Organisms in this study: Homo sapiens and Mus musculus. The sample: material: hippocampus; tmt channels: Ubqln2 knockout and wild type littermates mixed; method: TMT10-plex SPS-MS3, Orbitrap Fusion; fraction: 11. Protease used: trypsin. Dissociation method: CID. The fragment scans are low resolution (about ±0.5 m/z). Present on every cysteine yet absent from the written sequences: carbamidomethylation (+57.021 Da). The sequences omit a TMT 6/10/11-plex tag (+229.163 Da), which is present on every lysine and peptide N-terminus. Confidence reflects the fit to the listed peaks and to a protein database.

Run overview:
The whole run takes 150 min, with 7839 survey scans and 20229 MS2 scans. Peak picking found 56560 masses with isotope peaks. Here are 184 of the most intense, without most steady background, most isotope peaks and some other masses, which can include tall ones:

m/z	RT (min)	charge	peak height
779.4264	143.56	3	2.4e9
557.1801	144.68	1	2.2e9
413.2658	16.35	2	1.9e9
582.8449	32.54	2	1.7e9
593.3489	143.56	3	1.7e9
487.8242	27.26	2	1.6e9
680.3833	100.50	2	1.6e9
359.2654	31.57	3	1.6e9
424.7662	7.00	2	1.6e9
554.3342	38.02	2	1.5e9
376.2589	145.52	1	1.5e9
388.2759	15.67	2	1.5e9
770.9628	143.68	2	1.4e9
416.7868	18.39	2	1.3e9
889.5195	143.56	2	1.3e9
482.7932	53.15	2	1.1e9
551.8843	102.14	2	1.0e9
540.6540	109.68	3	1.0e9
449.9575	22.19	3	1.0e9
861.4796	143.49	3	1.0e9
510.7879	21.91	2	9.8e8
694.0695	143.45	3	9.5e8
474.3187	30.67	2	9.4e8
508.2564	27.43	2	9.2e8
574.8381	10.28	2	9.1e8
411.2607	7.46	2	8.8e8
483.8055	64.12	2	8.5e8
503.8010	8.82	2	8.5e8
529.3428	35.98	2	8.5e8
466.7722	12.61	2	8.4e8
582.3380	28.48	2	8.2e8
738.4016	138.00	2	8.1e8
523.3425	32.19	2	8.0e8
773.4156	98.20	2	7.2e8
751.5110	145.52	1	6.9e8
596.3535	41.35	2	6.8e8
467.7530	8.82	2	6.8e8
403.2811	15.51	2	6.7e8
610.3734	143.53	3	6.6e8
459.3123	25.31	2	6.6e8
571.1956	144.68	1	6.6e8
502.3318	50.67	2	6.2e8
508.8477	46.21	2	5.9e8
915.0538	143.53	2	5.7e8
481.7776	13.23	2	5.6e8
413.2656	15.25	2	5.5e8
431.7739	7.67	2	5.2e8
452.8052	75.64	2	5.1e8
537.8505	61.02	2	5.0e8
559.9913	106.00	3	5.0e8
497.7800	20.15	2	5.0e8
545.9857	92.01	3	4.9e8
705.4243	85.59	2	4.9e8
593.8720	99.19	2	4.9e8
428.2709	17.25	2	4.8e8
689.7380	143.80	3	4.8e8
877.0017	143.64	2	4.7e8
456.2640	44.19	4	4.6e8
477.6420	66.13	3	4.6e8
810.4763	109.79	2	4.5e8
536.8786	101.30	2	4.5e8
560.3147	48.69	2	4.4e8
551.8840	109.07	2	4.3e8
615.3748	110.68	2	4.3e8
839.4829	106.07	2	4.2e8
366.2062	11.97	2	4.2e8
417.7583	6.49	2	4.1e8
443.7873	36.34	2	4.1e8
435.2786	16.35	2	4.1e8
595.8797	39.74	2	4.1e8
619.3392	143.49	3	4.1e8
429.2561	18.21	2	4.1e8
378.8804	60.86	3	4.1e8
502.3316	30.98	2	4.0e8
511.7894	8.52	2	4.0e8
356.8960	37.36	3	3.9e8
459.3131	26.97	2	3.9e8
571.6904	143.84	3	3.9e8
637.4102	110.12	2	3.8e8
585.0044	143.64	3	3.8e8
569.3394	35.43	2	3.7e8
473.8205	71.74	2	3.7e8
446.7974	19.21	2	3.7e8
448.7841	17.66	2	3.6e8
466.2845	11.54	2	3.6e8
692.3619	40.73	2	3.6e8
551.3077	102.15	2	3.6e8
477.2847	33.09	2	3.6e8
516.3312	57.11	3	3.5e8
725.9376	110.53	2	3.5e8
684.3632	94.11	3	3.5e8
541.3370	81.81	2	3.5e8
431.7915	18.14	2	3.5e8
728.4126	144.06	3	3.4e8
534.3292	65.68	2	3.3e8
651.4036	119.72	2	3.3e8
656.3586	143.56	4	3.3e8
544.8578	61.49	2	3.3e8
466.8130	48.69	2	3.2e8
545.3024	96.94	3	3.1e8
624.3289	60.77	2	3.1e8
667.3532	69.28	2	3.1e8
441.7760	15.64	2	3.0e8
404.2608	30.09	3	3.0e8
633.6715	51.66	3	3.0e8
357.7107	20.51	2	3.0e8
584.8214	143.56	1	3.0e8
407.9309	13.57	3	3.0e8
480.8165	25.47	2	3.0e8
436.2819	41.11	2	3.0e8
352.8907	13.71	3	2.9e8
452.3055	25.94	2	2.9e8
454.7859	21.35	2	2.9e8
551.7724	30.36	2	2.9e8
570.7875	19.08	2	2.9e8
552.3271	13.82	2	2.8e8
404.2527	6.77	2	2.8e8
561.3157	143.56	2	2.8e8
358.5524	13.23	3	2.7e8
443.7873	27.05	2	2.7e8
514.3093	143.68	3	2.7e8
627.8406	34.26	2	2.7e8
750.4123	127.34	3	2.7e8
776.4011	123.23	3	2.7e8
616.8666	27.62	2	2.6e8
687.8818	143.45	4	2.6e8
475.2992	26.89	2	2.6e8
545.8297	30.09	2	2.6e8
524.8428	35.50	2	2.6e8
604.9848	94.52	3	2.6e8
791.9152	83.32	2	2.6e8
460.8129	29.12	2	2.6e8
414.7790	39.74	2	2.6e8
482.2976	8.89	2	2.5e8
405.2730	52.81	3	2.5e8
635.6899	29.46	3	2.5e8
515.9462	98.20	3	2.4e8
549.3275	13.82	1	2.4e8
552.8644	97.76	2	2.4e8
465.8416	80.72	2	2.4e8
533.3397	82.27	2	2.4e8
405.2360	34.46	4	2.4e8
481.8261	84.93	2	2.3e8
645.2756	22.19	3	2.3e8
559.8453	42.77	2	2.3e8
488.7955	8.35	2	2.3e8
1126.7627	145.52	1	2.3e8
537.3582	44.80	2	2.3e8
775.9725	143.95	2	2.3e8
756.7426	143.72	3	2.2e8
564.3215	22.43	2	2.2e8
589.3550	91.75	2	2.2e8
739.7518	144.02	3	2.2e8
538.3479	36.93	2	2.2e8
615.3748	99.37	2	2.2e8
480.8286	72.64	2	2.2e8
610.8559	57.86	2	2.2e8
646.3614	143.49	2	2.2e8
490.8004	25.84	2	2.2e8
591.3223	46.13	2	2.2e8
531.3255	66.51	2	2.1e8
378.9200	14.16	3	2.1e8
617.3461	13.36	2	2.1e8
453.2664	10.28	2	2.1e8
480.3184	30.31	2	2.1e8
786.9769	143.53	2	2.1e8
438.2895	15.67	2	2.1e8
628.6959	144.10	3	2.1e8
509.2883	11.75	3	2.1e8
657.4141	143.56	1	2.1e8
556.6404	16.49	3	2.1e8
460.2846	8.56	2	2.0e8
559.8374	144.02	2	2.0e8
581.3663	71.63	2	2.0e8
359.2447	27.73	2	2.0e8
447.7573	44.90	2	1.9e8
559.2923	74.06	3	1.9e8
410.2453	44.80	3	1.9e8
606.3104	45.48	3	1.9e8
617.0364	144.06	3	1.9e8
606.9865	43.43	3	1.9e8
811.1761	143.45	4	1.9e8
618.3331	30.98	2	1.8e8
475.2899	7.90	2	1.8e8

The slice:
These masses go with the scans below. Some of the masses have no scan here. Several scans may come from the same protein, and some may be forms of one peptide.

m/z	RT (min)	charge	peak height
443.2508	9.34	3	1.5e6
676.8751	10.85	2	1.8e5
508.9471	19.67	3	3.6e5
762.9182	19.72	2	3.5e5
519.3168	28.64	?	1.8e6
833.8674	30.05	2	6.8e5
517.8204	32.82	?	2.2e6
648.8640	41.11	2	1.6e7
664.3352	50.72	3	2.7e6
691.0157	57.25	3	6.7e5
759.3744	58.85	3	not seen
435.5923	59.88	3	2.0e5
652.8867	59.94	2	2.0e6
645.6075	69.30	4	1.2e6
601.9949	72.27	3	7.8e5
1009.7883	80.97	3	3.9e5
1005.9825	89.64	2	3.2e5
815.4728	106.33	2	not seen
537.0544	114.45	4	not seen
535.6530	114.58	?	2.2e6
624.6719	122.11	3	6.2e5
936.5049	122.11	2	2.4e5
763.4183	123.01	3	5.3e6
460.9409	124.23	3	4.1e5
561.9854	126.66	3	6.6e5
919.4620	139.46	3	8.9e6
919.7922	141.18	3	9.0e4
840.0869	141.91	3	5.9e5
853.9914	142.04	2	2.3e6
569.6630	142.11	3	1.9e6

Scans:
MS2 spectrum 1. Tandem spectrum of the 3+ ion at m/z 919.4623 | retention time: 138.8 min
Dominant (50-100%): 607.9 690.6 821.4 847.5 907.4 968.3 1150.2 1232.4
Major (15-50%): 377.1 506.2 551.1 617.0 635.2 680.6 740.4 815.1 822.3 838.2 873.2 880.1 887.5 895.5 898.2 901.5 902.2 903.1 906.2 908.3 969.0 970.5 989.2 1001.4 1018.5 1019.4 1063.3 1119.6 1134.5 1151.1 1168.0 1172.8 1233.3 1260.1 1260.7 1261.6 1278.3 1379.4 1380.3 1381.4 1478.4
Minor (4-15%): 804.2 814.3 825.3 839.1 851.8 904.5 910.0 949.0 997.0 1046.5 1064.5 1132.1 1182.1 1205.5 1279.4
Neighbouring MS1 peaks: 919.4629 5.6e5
Candidates:
* FQNVNSVTIFVQSNQGEEETTR	uncertain
* FQNVNSVTLFVQSNQGEEETTR	uncertain
Fragment ions for the leading candidate: 506.2: y4+; 635.2: y5+; 821.4: y7+; 949.0: y8+; 1063.3: y9+; 1150.2: y10+; 1278.3: y11+; 1018.5: b7+; 1119.6: b8+; 1232.4: b9+; 1379.4: b10+; 740.4: b11++; 847.5: b13++; 904.5: b14++; 968.3: b15++; 997.0: b16++; 814.3: b5-H2O+; 1001.4: b7-NH3+; 895.5: b14-H2O++; 377.1: y3+ or b1+; 822.3: y7+ 13C; 1064.5: y9+ 13C; 1151.1: y10+ 13C; 1233.3: b9+ 13C; 1279.4: y11+ 13C; 1380.3: b10+ 13C

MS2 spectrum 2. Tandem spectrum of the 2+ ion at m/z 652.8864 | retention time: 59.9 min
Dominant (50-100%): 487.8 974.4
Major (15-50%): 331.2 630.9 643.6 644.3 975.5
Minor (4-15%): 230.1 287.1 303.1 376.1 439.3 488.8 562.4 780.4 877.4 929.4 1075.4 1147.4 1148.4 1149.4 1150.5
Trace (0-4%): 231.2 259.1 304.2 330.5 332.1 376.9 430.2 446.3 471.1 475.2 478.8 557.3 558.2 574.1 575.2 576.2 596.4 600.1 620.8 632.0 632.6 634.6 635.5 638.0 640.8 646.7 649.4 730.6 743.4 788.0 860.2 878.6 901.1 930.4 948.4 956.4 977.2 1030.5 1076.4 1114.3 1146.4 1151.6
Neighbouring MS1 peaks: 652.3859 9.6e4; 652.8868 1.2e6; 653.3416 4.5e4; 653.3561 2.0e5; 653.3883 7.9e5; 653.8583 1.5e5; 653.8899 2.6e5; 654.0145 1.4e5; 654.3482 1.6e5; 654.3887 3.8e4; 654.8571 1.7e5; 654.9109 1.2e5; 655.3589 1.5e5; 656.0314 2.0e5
Candidates:
* TPPMSSVK	secure
Fragment ions: 376.1: y1+; 475.2: y2+; 562.4: y3+; 780.4: y5+; 877.4: y6+; 439.3: y6++; 974.4: y7+; 487.8: y7++; 331.2: b1+; 743.4: b5+; 929.4: b7+; 303.1: a1+; 643.6: parent-H2O++; 878.6: y6+ 13C; 930.4: b7+ 13C; 975.5: y7+ 13C

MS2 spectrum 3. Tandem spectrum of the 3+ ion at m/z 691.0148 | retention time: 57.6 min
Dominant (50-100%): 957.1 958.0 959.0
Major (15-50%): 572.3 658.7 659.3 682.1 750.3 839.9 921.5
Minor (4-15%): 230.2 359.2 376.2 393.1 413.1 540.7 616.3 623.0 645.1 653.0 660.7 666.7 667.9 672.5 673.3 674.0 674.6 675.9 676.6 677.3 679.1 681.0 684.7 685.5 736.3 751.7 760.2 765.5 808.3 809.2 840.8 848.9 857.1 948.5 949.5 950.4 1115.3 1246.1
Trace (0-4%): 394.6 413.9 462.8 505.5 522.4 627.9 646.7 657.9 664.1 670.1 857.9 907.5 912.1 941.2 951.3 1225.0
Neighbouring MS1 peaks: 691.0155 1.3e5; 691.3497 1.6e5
Candidates:
* YCNCNSSMPRPVK	secure
Fragment ions: 376.2: y1+; 572.3: y3+; 522.4: y7++; 623.0: y9++; 393.1: b1+; 941.2: b5+; 1115.3: b7+; 672.5: b9++; 750.3: b10++; 359.2: y1-NH3+; 808.3: y5-NH3+

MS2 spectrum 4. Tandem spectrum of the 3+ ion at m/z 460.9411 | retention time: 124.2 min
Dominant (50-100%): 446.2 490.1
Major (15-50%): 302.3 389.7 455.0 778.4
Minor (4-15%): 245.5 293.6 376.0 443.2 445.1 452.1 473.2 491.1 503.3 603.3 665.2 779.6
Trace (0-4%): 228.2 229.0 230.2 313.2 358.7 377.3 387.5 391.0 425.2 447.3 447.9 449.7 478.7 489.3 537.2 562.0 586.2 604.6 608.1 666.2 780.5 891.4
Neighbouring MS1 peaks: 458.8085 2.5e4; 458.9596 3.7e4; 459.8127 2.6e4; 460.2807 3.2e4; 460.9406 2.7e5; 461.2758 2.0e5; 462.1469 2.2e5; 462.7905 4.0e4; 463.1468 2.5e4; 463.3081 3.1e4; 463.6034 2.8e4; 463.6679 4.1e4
Candidates:
* CFAGLLNK	secure
Fragment ions: 376.0: y1+; 490.1: y2+; 245.5: y2++; 603.3: y3+; 302.3: y3++; 665.2: b4+; 778.4: b5+; 389.7: b5++; 891.4: b6+; 446.2: b6++; 503.3: b7++; 473.2: y2-NH3+; 455.0: parent-H2O+++; 491.1: y2+ 13C; 666.2: b4+ 13C

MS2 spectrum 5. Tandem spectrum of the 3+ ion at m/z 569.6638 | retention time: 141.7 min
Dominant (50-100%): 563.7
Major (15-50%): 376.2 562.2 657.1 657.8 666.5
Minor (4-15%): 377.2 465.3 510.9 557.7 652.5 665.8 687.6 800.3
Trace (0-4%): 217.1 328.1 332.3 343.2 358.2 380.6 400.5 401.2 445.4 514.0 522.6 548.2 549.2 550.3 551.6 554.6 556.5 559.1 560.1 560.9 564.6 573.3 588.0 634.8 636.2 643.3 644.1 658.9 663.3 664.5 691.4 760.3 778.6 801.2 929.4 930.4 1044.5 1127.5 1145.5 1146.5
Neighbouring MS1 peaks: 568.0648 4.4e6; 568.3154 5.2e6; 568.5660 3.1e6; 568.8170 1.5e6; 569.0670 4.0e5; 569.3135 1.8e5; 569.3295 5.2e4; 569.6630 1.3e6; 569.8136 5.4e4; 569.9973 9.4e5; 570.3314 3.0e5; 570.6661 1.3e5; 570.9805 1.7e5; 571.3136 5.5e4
Candidates:
* LTGSVLEDTWK	secure
Fragment ions: 376.2: y1+; 562.2: y2+; 510.9: y6++; 560.1: y7++; 800.3: b6+; 929.4: b7+; 465.3: b7++; 1044.5: b8+; 1145.5: b9+; 666.5: b10++; 657.1: b10-H2O++; 563.7: parent-H2O+++; 377.2: y1+ 13C; 801.2: b6+ 13C; 930.4: b7+ 13C; 1146.5: b9+ 13C

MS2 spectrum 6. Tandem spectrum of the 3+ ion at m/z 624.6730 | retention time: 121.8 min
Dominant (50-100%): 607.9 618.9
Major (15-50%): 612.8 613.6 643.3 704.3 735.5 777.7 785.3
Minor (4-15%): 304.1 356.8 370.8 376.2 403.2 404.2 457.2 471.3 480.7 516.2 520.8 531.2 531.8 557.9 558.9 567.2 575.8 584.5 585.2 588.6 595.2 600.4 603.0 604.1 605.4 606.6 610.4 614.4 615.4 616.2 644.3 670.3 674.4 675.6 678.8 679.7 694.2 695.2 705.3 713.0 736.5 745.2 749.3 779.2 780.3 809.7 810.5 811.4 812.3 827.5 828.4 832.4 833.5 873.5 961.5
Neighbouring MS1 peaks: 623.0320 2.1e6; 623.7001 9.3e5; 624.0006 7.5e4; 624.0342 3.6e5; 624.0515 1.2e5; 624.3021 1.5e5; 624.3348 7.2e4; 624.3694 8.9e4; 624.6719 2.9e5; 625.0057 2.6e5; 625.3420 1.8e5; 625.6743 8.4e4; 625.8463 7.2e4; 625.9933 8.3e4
Candidates:
* VQWPATQQGMLVER	secure
Fragment ions: 304.1: y2+; 403.2: y3+; 516.2: y4+; 704.3: y6+; 832.4: y7+; 480.7: y8++; 531.2: y9++; 615.4: y11++; 457.2: b2+; 643.3: b3+; 811.4: b5+; 520.8: b7++; 585.2: b8++; 678.8: b10++; 735.5: b11++; 785.3: b12++; 618.9: parent-H2O+++; 644.3: b3+ 13C; 705.3: y6+ 13C; 812.3: b5+ 13C; 833.5: y7+ 13C

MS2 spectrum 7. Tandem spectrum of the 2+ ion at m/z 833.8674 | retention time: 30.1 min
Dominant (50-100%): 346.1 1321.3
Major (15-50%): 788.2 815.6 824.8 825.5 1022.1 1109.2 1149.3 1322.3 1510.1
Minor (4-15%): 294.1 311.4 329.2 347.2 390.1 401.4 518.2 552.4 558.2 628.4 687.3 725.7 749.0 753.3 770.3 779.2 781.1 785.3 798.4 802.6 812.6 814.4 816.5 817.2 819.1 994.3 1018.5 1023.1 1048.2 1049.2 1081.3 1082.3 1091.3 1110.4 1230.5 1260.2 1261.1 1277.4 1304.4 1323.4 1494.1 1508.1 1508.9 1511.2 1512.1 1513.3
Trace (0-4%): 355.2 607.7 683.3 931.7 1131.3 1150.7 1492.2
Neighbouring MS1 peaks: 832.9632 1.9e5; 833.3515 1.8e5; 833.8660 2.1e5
Candidates:
* CQTGCWSPDGNR	secure
Fragment ions: 346.1: y3+; 558.2: y5+; 1048.2: y9+; 1149.3: y10+; 1277.4: y11+; 390.1: b1+; 518.2: b2+; 1022.1: b6+; 1109.2: b7+; 1321.3: b9+; 1131.3: y10-H2O+; 819.1: b5-NH3+; 1091.3: b7-H2O+; 1304.4: b9-NH3+; 994.3: a6+; 1081.3: a7+; 824.8: parent-H2O++; 825.5: parent-NH3++; 1023.1: b6+ 13C; 1049.2: y9+ 13C; 1322.3: b9+ 13C

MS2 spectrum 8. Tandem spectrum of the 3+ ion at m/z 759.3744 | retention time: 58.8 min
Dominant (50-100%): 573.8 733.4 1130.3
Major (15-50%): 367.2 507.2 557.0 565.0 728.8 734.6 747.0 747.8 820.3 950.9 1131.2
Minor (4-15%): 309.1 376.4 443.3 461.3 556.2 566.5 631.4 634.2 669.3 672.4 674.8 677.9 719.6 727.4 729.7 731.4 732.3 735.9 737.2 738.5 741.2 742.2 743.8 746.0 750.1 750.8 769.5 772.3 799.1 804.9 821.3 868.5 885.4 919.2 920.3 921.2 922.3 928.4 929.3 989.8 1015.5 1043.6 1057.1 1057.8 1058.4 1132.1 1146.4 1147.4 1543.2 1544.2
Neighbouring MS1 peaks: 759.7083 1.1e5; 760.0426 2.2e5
Candidates:
* VNNPGGCSDPQTSPEMK	secure
Fragment ions: 376.4: y1+; 507.2: y2+; 733.4: y4+; 367.2: y4++; 820.3: y5+; 921.2: y6+; 461.3: y6++; 1146.4: y8+; 573.8: y8++; 631.4: y9++; 674.8: y10++; 443.3: b2+; 928.4: b7+; 1015.5: b8+; 1130.3: b9+; 728.8: b12++; 772.3: b13++; 885.4: b15++; 950.9: b16++; 746.0: y11-H2O++; 669.3: b11-H2O++; 719.6: b12-H2O++; 557.0: b9-H2O++ or b3+; 821.3: y5+ 13C; 922.3: y6+ 13C; 1131.2: b9+ 13C; 1147.4: y8+ 13C

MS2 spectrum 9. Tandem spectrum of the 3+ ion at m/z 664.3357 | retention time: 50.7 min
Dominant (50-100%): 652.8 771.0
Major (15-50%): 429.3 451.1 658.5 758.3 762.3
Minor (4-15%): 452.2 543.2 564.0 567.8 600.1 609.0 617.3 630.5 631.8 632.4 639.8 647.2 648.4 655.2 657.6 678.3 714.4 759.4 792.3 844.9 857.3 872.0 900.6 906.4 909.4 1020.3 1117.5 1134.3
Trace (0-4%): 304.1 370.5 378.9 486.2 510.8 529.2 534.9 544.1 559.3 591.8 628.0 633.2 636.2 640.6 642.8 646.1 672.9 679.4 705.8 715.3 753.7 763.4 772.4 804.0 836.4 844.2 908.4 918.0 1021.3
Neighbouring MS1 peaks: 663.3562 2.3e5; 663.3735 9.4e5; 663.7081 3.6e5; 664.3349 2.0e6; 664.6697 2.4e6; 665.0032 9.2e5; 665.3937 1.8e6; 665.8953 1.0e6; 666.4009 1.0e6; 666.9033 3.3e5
Candidates:
* QNGTQVNNNNNIFER	secure
Fragment ions: 304.1: y2+; 451.1: y3+; 678.3: y5+; 792.3: y6+; 906.4: y7+; 1020.3: y8+; 510.8: y8++; 1134.3: y9+; 567.8: y9++; 617.3: y10++; 529.2: b3+; 758.3: b5+; 857.3: b6+; 429.3: b6++; 543.2: b8++; 600.1: b9++; 657.6: b10++; 771.0: b12++; 762.3: b12-H2O++ or b12-NH3++; 658.5: parent-H2O+++; 452.2: y3+ 13C; 759.4: b5+ 13C; 1021.3: y8+ 13C

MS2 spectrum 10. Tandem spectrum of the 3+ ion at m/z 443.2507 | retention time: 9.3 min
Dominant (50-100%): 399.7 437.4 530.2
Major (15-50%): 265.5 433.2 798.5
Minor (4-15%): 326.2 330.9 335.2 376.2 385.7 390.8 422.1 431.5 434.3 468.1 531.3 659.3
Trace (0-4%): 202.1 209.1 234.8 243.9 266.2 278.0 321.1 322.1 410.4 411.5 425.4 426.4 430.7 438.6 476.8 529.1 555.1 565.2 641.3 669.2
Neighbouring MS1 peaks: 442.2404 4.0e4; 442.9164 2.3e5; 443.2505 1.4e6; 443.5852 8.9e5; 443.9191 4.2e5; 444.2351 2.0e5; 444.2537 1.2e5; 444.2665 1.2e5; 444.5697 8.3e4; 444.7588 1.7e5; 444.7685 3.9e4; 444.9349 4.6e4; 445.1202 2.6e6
Candidates:
* THSNEPGK	secure
Fragment ions: 376.2: y1+; 433.2: y2+; 530.2: y3+; 265.5: y3++; 659.3: y4+; 468.1: b2+; 555.1: b3+; 669.2: b4+; 335.2: b4++; 399.7: b5++; 321.1: y4-H2O++; 326.2: b4-H2O++; 390.8: b5-H2O++; 437.4: parent-H2O+++; 434.3: y2+ 13C; 531.3: y3+ 13C

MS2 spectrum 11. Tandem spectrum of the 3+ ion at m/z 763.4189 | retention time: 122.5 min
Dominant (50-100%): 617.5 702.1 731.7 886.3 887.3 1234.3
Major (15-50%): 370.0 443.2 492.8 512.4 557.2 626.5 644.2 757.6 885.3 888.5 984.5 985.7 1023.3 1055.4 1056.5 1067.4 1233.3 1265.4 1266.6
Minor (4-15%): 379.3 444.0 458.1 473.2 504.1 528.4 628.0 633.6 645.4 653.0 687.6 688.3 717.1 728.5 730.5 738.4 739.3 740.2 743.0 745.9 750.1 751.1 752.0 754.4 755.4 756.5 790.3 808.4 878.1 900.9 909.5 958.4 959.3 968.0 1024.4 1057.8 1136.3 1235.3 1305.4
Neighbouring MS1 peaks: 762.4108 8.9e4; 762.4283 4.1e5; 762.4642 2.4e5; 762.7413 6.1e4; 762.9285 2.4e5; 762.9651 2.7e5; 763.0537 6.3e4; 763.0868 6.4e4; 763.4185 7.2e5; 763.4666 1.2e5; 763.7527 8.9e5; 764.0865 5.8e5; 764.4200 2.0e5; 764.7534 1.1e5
Candidates:
* DIVSLQVAPLHPCQQPTR	secure
Fragment ions: 886.3: y7+; 1023.3: y8+; 1136.3: y9+; 1233.3: y10+; 617.5: y10++; 458.1: b2+; 557.2: b3+; 644.2: b4+; 885.3: b6+; 984.5: b7+; 1055.4: b8+; 750.1: b12++; 958.4: b15++; 739.3: b5-H2O+; 702.1: b11++ or y12++; 1024.4: y8+ 13C

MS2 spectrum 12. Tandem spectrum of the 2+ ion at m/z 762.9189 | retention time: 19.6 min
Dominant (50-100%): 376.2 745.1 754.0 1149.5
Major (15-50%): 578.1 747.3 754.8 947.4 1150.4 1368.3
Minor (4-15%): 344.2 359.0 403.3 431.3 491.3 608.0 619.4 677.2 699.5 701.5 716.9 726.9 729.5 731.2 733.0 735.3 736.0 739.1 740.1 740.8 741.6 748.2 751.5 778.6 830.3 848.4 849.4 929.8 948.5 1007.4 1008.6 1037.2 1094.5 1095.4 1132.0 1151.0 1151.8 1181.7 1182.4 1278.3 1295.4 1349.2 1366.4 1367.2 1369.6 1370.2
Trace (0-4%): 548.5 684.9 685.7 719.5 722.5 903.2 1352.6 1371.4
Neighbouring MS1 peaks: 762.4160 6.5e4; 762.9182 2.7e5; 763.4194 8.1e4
Candidates:
* NSSTQTVSDK	secure
Fragment ions: 376.2: y1+; 491.3: y2+; 578.1: y3+; 677.2: y4+; 1094.5: y8+; 1181.7: y9+; 344.2: b1+; 431.3: b2+; 619.4: b4+; 747.3: b5+; 848.4: b6+; 947.4: b7+; 1149.5: b9+; 830.3: b6-H2O+; 403.3: a2+; 754.0: parent-H2O++; 748.2: b5+ 13C; 948.5: b7+ 13C; 1150.4: b9+ 13C

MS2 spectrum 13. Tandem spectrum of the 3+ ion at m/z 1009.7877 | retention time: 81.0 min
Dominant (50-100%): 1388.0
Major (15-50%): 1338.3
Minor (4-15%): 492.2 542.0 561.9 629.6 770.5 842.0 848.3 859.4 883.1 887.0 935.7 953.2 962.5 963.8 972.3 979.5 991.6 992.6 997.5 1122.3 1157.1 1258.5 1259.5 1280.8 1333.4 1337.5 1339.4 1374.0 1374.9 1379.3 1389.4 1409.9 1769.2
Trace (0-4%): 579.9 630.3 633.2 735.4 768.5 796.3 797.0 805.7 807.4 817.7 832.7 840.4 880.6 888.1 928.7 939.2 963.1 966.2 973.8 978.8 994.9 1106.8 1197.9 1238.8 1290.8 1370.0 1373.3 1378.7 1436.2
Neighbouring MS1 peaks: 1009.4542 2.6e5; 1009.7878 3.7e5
Candidates: unidentified

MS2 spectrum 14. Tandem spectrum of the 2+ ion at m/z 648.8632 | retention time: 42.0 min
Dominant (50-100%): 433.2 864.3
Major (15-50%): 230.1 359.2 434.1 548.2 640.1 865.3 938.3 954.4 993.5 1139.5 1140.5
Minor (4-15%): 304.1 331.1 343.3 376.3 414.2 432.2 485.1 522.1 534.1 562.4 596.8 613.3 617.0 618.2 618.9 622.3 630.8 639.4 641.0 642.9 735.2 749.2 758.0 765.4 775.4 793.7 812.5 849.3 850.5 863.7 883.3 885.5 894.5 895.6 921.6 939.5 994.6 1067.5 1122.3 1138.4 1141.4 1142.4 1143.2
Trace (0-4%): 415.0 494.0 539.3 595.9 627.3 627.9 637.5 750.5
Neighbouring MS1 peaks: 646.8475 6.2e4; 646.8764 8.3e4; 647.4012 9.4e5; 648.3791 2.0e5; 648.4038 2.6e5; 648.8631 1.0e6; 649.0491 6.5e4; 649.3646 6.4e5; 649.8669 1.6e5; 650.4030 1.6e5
Candidates:
* LAAHLEEER	probable
Fragment ions: 304.1: y2+; 433.2: y3+; 883.3: y7+; 954.4: y8+; 343.3: b1+; 414.2: b2+; 622.3: b4+; 864.3: b6+; 993.5: b7+; 640.1: parent-H2O++; 434.1: y3+ 13C; 865.3: b6+ 13C; 994.6: b7+ 13C

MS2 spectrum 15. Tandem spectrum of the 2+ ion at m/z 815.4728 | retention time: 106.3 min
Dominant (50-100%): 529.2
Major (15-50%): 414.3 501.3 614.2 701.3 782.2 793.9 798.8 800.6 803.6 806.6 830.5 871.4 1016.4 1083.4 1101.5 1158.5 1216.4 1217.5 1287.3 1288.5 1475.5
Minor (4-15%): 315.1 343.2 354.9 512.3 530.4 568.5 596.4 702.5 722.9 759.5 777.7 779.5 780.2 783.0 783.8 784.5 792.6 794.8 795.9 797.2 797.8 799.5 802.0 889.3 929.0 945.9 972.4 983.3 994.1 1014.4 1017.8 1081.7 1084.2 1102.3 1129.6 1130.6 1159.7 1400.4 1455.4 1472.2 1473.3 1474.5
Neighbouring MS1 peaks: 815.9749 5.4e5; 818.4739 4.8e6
Candidates:
* LASISVATEGPVTR	secure
Fragment ions: 529.2: y5+; 830.5: y8+; 1016.4: y10+; 1129.6: y11+; 1216.4: y12+; 1287.3: y13+; 343.2: b1+; 414.3: b2+; 501.3: b3+; 614.2: b4+; 701.3: b5+; 800.6: b6+; 871.4: b7+; 972.4: b8+; 1101.5: b9+; 1158.5: b10+; 512.3: y5-NH3+; 596.4: b4-H2O+; 782.2: b6-H2O+; 1083.4: b9-H2O+; 315.1: a1+; 806.6: parent-H2O++; 1102.3: b9+ 13C; 1130.6: y11+ 13C; 1159.7: b10+ 13C; 1217.5: y12+ 13C; 1288.5: y13+ 13C

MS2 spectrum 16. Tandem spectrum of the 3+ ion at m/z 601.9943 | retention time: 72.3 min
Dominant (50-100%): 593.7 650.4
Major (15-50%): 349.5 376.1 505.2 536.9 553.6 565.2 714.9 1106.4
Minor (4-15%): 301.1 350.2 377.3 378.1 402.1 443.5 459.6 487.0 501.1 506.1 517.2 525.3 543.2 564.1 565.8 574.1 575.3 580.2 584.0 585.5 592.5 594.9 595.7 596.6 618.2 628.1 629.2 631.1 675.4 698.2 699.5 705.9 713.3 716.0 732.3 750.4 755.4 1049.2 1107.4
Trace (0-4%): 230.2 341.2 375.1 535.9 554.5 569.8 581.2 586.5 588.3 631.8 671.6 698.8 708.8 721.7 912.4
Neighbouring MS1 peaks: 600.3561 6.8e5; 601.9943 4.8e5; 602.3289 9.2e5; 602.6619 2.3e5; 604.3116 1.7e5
Candidates:
* ESAPVCGAAGGLEK	secure
Fragment ions: 376.1: y1+; 505.2: y2+; 618.2: y3+; 675.4: y4+; 732.3: y5+; 595.7: y10++; 517.2: b3+; 713.3: b5+; 501.1: b8++; 536.9: b9++; 565.2: b10++; 593.7: b11++; 650.4: b12++; 714.9: b13++; 377.3: y1+ 13C; 506.1: y2+ 13C

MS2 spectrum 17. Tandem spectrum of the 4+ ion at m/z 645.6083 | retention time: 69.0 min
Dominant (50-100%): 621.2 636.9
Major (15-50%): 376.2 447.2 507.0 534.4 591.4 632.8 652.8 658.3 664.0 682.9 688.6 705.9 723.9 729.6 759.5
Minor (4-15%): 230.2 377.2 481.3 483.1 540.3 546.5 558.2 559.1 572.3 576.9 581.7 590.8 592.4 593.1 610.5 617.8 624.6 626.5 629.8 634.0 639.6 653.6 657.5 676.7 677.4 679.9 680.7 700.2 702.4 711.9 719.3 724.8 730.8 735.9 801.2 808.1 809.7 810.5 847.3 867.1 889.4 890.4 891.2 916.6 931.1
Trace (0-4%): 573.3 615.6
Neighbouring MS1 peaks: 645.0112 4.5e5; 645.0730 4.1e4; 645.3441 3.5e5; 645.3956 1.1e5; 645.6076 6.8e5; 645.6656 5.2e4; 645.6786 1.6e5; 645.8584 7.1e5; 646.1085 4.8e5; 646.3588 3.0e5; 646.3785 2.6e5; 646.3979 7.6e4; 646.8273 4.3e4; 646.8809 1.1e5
Candidates:
* LAQQHAAAAAAAAAATNQQGSAK	secure
Fragment ions: 376.2: y1+; 447.2: y2+; 534.4: y3+; 591.4: y4+; 719.3: y5+; 847.3: y6+; 546.5: b9++; 617.8: b11++; 652.8: b12++; 688.6: b13++; 723.9: b14++; 759.5: b15++; 809.7: b16++; 867.1: b17++; 931.1: b18++; 377.2: y1+ 13C; 592.4: y4+ 13C

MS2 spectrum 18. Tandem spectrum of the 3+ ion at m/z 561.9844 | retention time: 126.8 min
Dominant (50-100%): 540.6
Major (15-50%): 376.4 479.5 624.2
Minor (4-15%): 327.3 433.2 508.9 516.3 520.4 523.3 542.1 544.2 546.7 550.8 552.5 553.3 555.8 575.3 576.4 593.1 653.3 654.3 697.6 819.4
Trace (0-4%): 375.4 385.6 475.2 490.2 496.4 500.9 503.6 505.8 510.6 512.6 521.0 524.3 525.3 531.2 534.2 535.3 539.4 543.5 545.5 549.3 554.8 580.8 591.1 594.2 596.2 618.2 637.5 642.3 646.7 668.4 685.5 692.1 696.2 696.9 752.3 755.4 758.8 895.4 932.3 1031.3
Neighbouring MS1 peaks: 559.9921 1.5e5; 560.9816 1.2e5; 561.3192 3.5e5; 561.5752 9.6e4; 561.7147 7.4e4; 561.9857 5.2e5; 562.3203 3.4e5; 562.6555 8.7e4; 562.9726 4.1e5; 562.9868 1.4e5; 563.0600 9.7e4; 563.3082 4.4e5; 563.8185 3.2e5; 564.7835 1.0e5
Candidates:
* M(ox)IISELVHNNLR	secure
Fragment ions: 653.3: y5+; 327.3: y5++; 752.3: y6+; 490.2: b2+; 819.4: b5+; 575.3: a3+; 654.3: y5+ 13C

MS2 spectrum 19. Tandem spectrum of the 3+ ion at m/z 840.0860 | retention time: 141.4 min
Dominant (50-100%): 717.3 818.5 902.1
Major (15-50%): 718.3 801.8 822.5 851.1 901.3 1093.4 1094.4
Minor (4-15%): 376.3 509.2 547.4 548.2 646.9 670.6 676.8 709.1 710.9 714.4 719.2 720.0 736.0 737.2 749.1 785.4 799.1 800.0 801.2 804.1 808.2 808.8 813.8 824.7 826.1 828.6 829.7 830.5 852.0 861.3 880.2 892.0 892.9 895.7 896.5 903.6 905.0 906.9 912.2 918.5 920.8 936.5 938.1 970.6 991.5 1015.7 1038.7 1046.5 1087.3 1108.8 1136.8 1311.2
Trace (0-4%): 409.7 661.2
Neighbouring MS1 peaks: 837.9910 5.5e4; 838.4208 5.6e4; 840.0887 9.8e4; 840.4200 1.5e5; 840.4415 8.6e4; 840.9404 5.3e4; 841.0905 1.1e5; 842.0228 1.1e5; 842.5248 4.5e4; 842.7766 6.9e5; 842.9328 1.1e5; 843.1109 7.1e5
Candidates:
* CTAFLDGVSEYEVTPDEK	probable
Fragment ions: 376.3: y1+; 717.3: y4+; 818.5: y5+; 1046.5: y7+; 709.1: b4+; 822.5: b5+; 1093.4: b8+; 737.2: b11++; 801.8: b12++; 851.1: b13++; 901.3: b14++; 718.3: y4+ 13C

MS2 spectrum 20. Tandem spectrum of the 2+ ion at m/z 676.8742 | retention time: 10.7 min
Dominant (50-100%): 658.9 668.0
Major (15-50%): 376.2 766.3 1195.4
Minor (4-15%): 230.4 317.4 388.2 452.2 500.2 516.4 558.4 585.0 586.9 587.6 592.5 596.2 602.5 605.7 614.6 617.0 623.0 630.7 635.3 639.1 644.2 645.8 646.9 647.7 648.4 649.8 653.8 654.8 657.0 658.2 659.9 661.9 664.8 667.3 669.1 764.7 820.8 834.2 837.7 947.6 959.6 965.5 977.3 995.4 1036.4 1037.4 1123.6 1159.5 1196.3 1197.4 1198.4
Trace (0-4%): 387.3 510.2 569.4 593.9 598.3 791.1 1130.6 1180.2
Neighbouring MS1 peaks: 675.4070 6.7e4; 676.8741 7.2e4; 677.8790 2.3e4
Candidates:
* SAQASSSEK	probable
Fragment ions: 376.2: y1+; 766.3: y5+; 965.5: y7+; 1036.4: y8+; 317.4: b1+; 388.2: b2+; 516.4: b3+; 977.3: b8+; 668.0: parent-H2O++; 1037.4: y8+ 13C

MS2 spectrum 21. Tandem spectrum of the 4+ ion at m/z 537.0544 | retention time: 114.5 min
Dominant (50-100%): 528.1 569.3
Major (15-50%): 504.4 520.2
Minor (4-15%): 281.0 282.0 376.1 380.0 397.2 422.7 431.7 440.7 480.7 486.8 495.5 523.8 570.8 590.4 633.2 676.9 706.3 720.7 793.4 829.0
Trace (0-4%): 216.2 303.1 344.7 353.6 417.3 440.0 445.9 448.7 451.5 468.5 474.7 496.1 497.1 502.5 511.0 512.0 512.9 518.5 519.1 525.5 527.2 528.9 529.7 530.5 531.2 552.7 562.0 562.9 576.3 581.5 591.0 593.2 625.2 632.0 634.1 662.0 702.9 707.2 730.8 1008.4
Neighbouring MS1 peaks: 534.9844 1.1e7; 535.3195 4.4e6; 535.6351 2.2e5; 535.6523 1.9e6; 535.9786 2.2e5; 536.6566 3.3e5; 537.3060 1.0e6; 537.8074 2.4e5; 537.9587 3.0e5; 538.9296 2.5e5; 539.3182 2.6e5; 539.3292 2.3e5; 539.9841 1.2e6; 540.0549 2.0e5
Candidates:
* IYSLSSQPIDHEGIK	secure
Fragment ions: 376.1: y1+; 569.3: y8++; 380.0: y8+++; 633.2: y9++; 676.9: y10++; 720.7: y11++; 480.7: y11+++; 593.2: b3+; 706.3: b4+; 793.4: b5+; 397.2: b5++; 1008.4: b7+; 829.0: b13++; 528.1: y3-H2O+; 528.9: y3-H2O+ 13C; 707.2: b4+ 13C

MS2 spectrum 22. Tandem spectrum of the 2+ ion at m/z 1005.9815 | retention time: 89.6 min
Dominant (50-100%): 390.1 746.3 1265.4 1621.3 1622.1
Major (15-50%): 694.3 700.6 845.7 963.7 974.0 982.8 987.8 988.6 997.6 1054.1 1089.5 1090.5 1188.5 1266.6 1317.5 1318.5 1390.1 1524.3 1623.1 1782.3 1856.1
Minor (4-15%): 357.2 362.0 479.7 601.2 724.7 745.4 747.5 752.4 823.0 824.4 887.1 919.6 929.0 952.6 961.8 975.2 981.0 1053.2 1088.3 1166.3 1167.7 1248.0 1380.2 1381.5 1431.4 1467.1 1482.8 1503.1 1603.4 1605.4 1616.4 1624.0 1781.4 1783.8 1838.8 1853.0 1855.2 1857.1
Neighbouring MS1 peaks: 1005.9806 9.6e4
Candidates:
* CPGSDVIMVENANYGR	secure
Fragment ions: 694.3: y6+; 823.0: y7+; 1053.2: y9+; 1166.3: y10+; 1265.4: y11+; 1621.3: y15+; 390.1: b1+; 746.3: b5+; 1089.5: b8+; 1188.5: b9+; 1317.5: b10+; 1431.4: b11+; 362.0: a1+; 1090.5: b8+ 13C; 1266.6: y11+ 13C; 1318.5: b10+ 13C; 1622.1: y15+ 13C

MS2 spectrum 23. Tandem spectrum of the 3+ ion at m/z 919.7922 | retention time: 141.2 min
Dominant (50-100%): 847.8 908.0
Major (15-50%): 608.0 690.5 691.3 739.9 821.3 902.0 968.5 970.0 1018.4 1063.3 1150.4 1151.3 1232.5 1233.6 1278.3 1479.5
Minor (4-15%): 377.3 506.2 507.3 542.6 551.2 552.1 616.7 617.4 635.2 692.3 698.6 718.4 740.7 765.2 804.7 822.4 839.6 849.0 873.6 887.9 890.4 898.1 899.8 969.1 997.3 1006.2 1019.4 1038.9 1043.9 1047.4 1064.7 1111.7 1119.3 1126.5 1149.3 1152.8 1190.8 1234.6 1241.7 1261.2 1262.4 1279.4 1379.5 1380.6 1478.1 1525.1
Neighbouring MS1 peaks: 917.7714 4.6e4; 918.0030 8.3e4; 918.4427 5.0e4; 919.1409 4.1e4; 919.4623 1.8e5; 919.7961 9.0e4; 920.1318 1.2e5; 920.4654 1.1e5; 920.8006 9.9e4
Candidates:
* FQNVNSVTIFVQ(deam)SNQGEEETTR	outside chance
* FQNVNSVTLFVQ(deam)SNQGEEETTR	outside chance
* FQNVNSVTIFVQSNQ(deam)GEEETTR	outside chance
* FQNVNSVTIFVQSN(deam)QGEEETTR	outside chance
Fragment ions for the leading candidate: 506.2: y4+; 635.2: y5+; 821.3: y7+; 1063.3: y9+; 1150.4: y10+; 718.4: b4+; 1018.4: b7+; 1232.5: b9+; 1379.5: b10+; 690.5: b10++; 739.9: b11++; 804.7: b12++; 847.8: b13++; 969.1: b15++; 997.3: b16++; 1126.5: b18++; 1241.7: b20++; 1190.8: y21++ or b19++; 822.4: y7+ 13C; 1019.4: b7+ 13C; 1233.6: b9+ 13C; 1380.6: b10+ 13C

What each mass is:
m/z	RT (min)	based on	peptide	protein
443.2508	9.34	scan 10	THSNEPGK	Mkrn2
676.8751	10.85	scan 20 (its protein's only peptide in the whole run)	SAQASSSEK	Itprid2 (rests on one peptide)
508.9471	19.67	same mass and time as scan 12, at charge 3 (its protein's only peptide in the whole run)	NSSTQTVSDK	Insyn1 (rests on one peptide)
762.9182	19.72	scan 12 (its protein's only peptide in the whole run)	NSSTQTVSDK	Insyn1 (rests on one peptide)
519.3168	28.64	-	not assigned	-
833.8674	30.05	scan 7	CQTGCWSPDGNR	Aaas
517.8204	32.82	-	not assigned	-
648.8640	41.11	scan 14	LAAHLEEER	Cttnbp2
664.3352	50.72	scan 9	QNGTQVNNNNNIFER	Ppp1r9a
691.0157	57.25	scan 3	YCNCNSSMPRPVK	Pacs1
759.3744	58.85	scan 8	VNNPGGCSDPQTSPEMK	Mkrn2
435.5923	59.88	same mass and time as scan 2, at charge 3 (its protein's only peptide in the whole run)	TPPMSSVK	Lrrc4 (rests on one peptide)
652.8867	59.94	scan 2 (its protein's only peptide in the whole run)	TPPMSSVK	Lrrc4 (rests on one peptide)
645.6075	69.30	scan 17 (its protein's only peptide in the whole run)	LAQQHAAAAAAAAAATNQQGSAK	Tbl1xr1 (rests on one peptide)
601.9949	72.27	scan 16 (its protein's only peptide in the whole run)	ESAPVCGAAGGLEK	Irs1 (rests on one peptide)
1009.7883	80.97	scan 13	not assigned	-
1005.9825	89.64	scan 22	CPGSDVIMVENANYGR	Adgrl1
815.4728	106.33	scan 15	LASISVATEGPVTR	Cttnbp2
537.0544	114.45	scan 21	IYSLSSQPIDHEGIK	Pacs1
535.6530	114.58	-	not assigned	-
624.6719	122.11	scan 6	VQWPATQQGMLVER	Adgrl1
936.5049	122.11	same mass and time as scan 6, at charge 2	VQWPATQQGMLVER	Adgrl1
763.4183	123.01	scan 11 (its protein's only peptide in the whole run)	DIVSLQVAPLHPCQQPTR	Fbxo41 (rests on one peptide)
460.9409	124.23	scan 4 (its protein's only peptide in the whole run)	CFAGLLNK	Mms19 (rests on one peptide)
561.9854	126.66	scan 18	M(ox)IISELVHNNLR	Adgrl1 (or a close relative)
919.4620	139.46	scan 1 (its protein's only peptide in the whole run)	FQNVNSVTIFVQSNQGEEETTR (I or L uncertain)	Txnl1 (rests on one peptide)
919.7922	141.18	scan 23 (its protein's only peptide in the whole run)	FQNVNSVTIFVQ(deam)SNQGEEETTR (only a guess)	Txnl1, if the peptide is right (rests on one peptide)
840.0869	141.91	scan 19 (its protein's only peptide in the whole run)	CTAFLDGVSEYEVTPDEK	Grk6 (rests on one peptide)
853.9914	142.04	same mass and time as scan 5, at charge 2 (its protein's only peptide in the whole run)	LTGSVLEDTWK	Paip1 (rests on one peptide)
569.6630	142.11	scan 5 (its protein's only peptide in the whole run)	LTGSVLEDTWK	Paip1 (rests on one peptide)

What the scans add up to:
- Scans 3 and 21: 2 peptides of Phosphofurin acidic cluster sorting protein 1 (Pacs1, Q8K212). These scans cover residues 248-262 and 611-623 of its 961 residues.
- Scans 6, 18 and 22: 3 peptides of Adhesion G protein-coupled receptor L1 (Adgrl1, Q80TR1). These scans cover residues 50-65, 483-496 and 1277-1288 of its 1466 residues. 1 of the peptides could also come from a close relative.
- Scans 8 and 10: 2 peptides of E3 ubiquitin-protein ligase makorin-2 (Mkrn2, Q9ERV1). These scans cover residues 94-101 and 127-143 of its 416 residues.
- Scans 14 and 15: 2 peptides of Cortactin-binding protein 2 (Cttnbp2, B9EJA2). These scans cover residues 155-163 and 289-302 of its 1648 residues.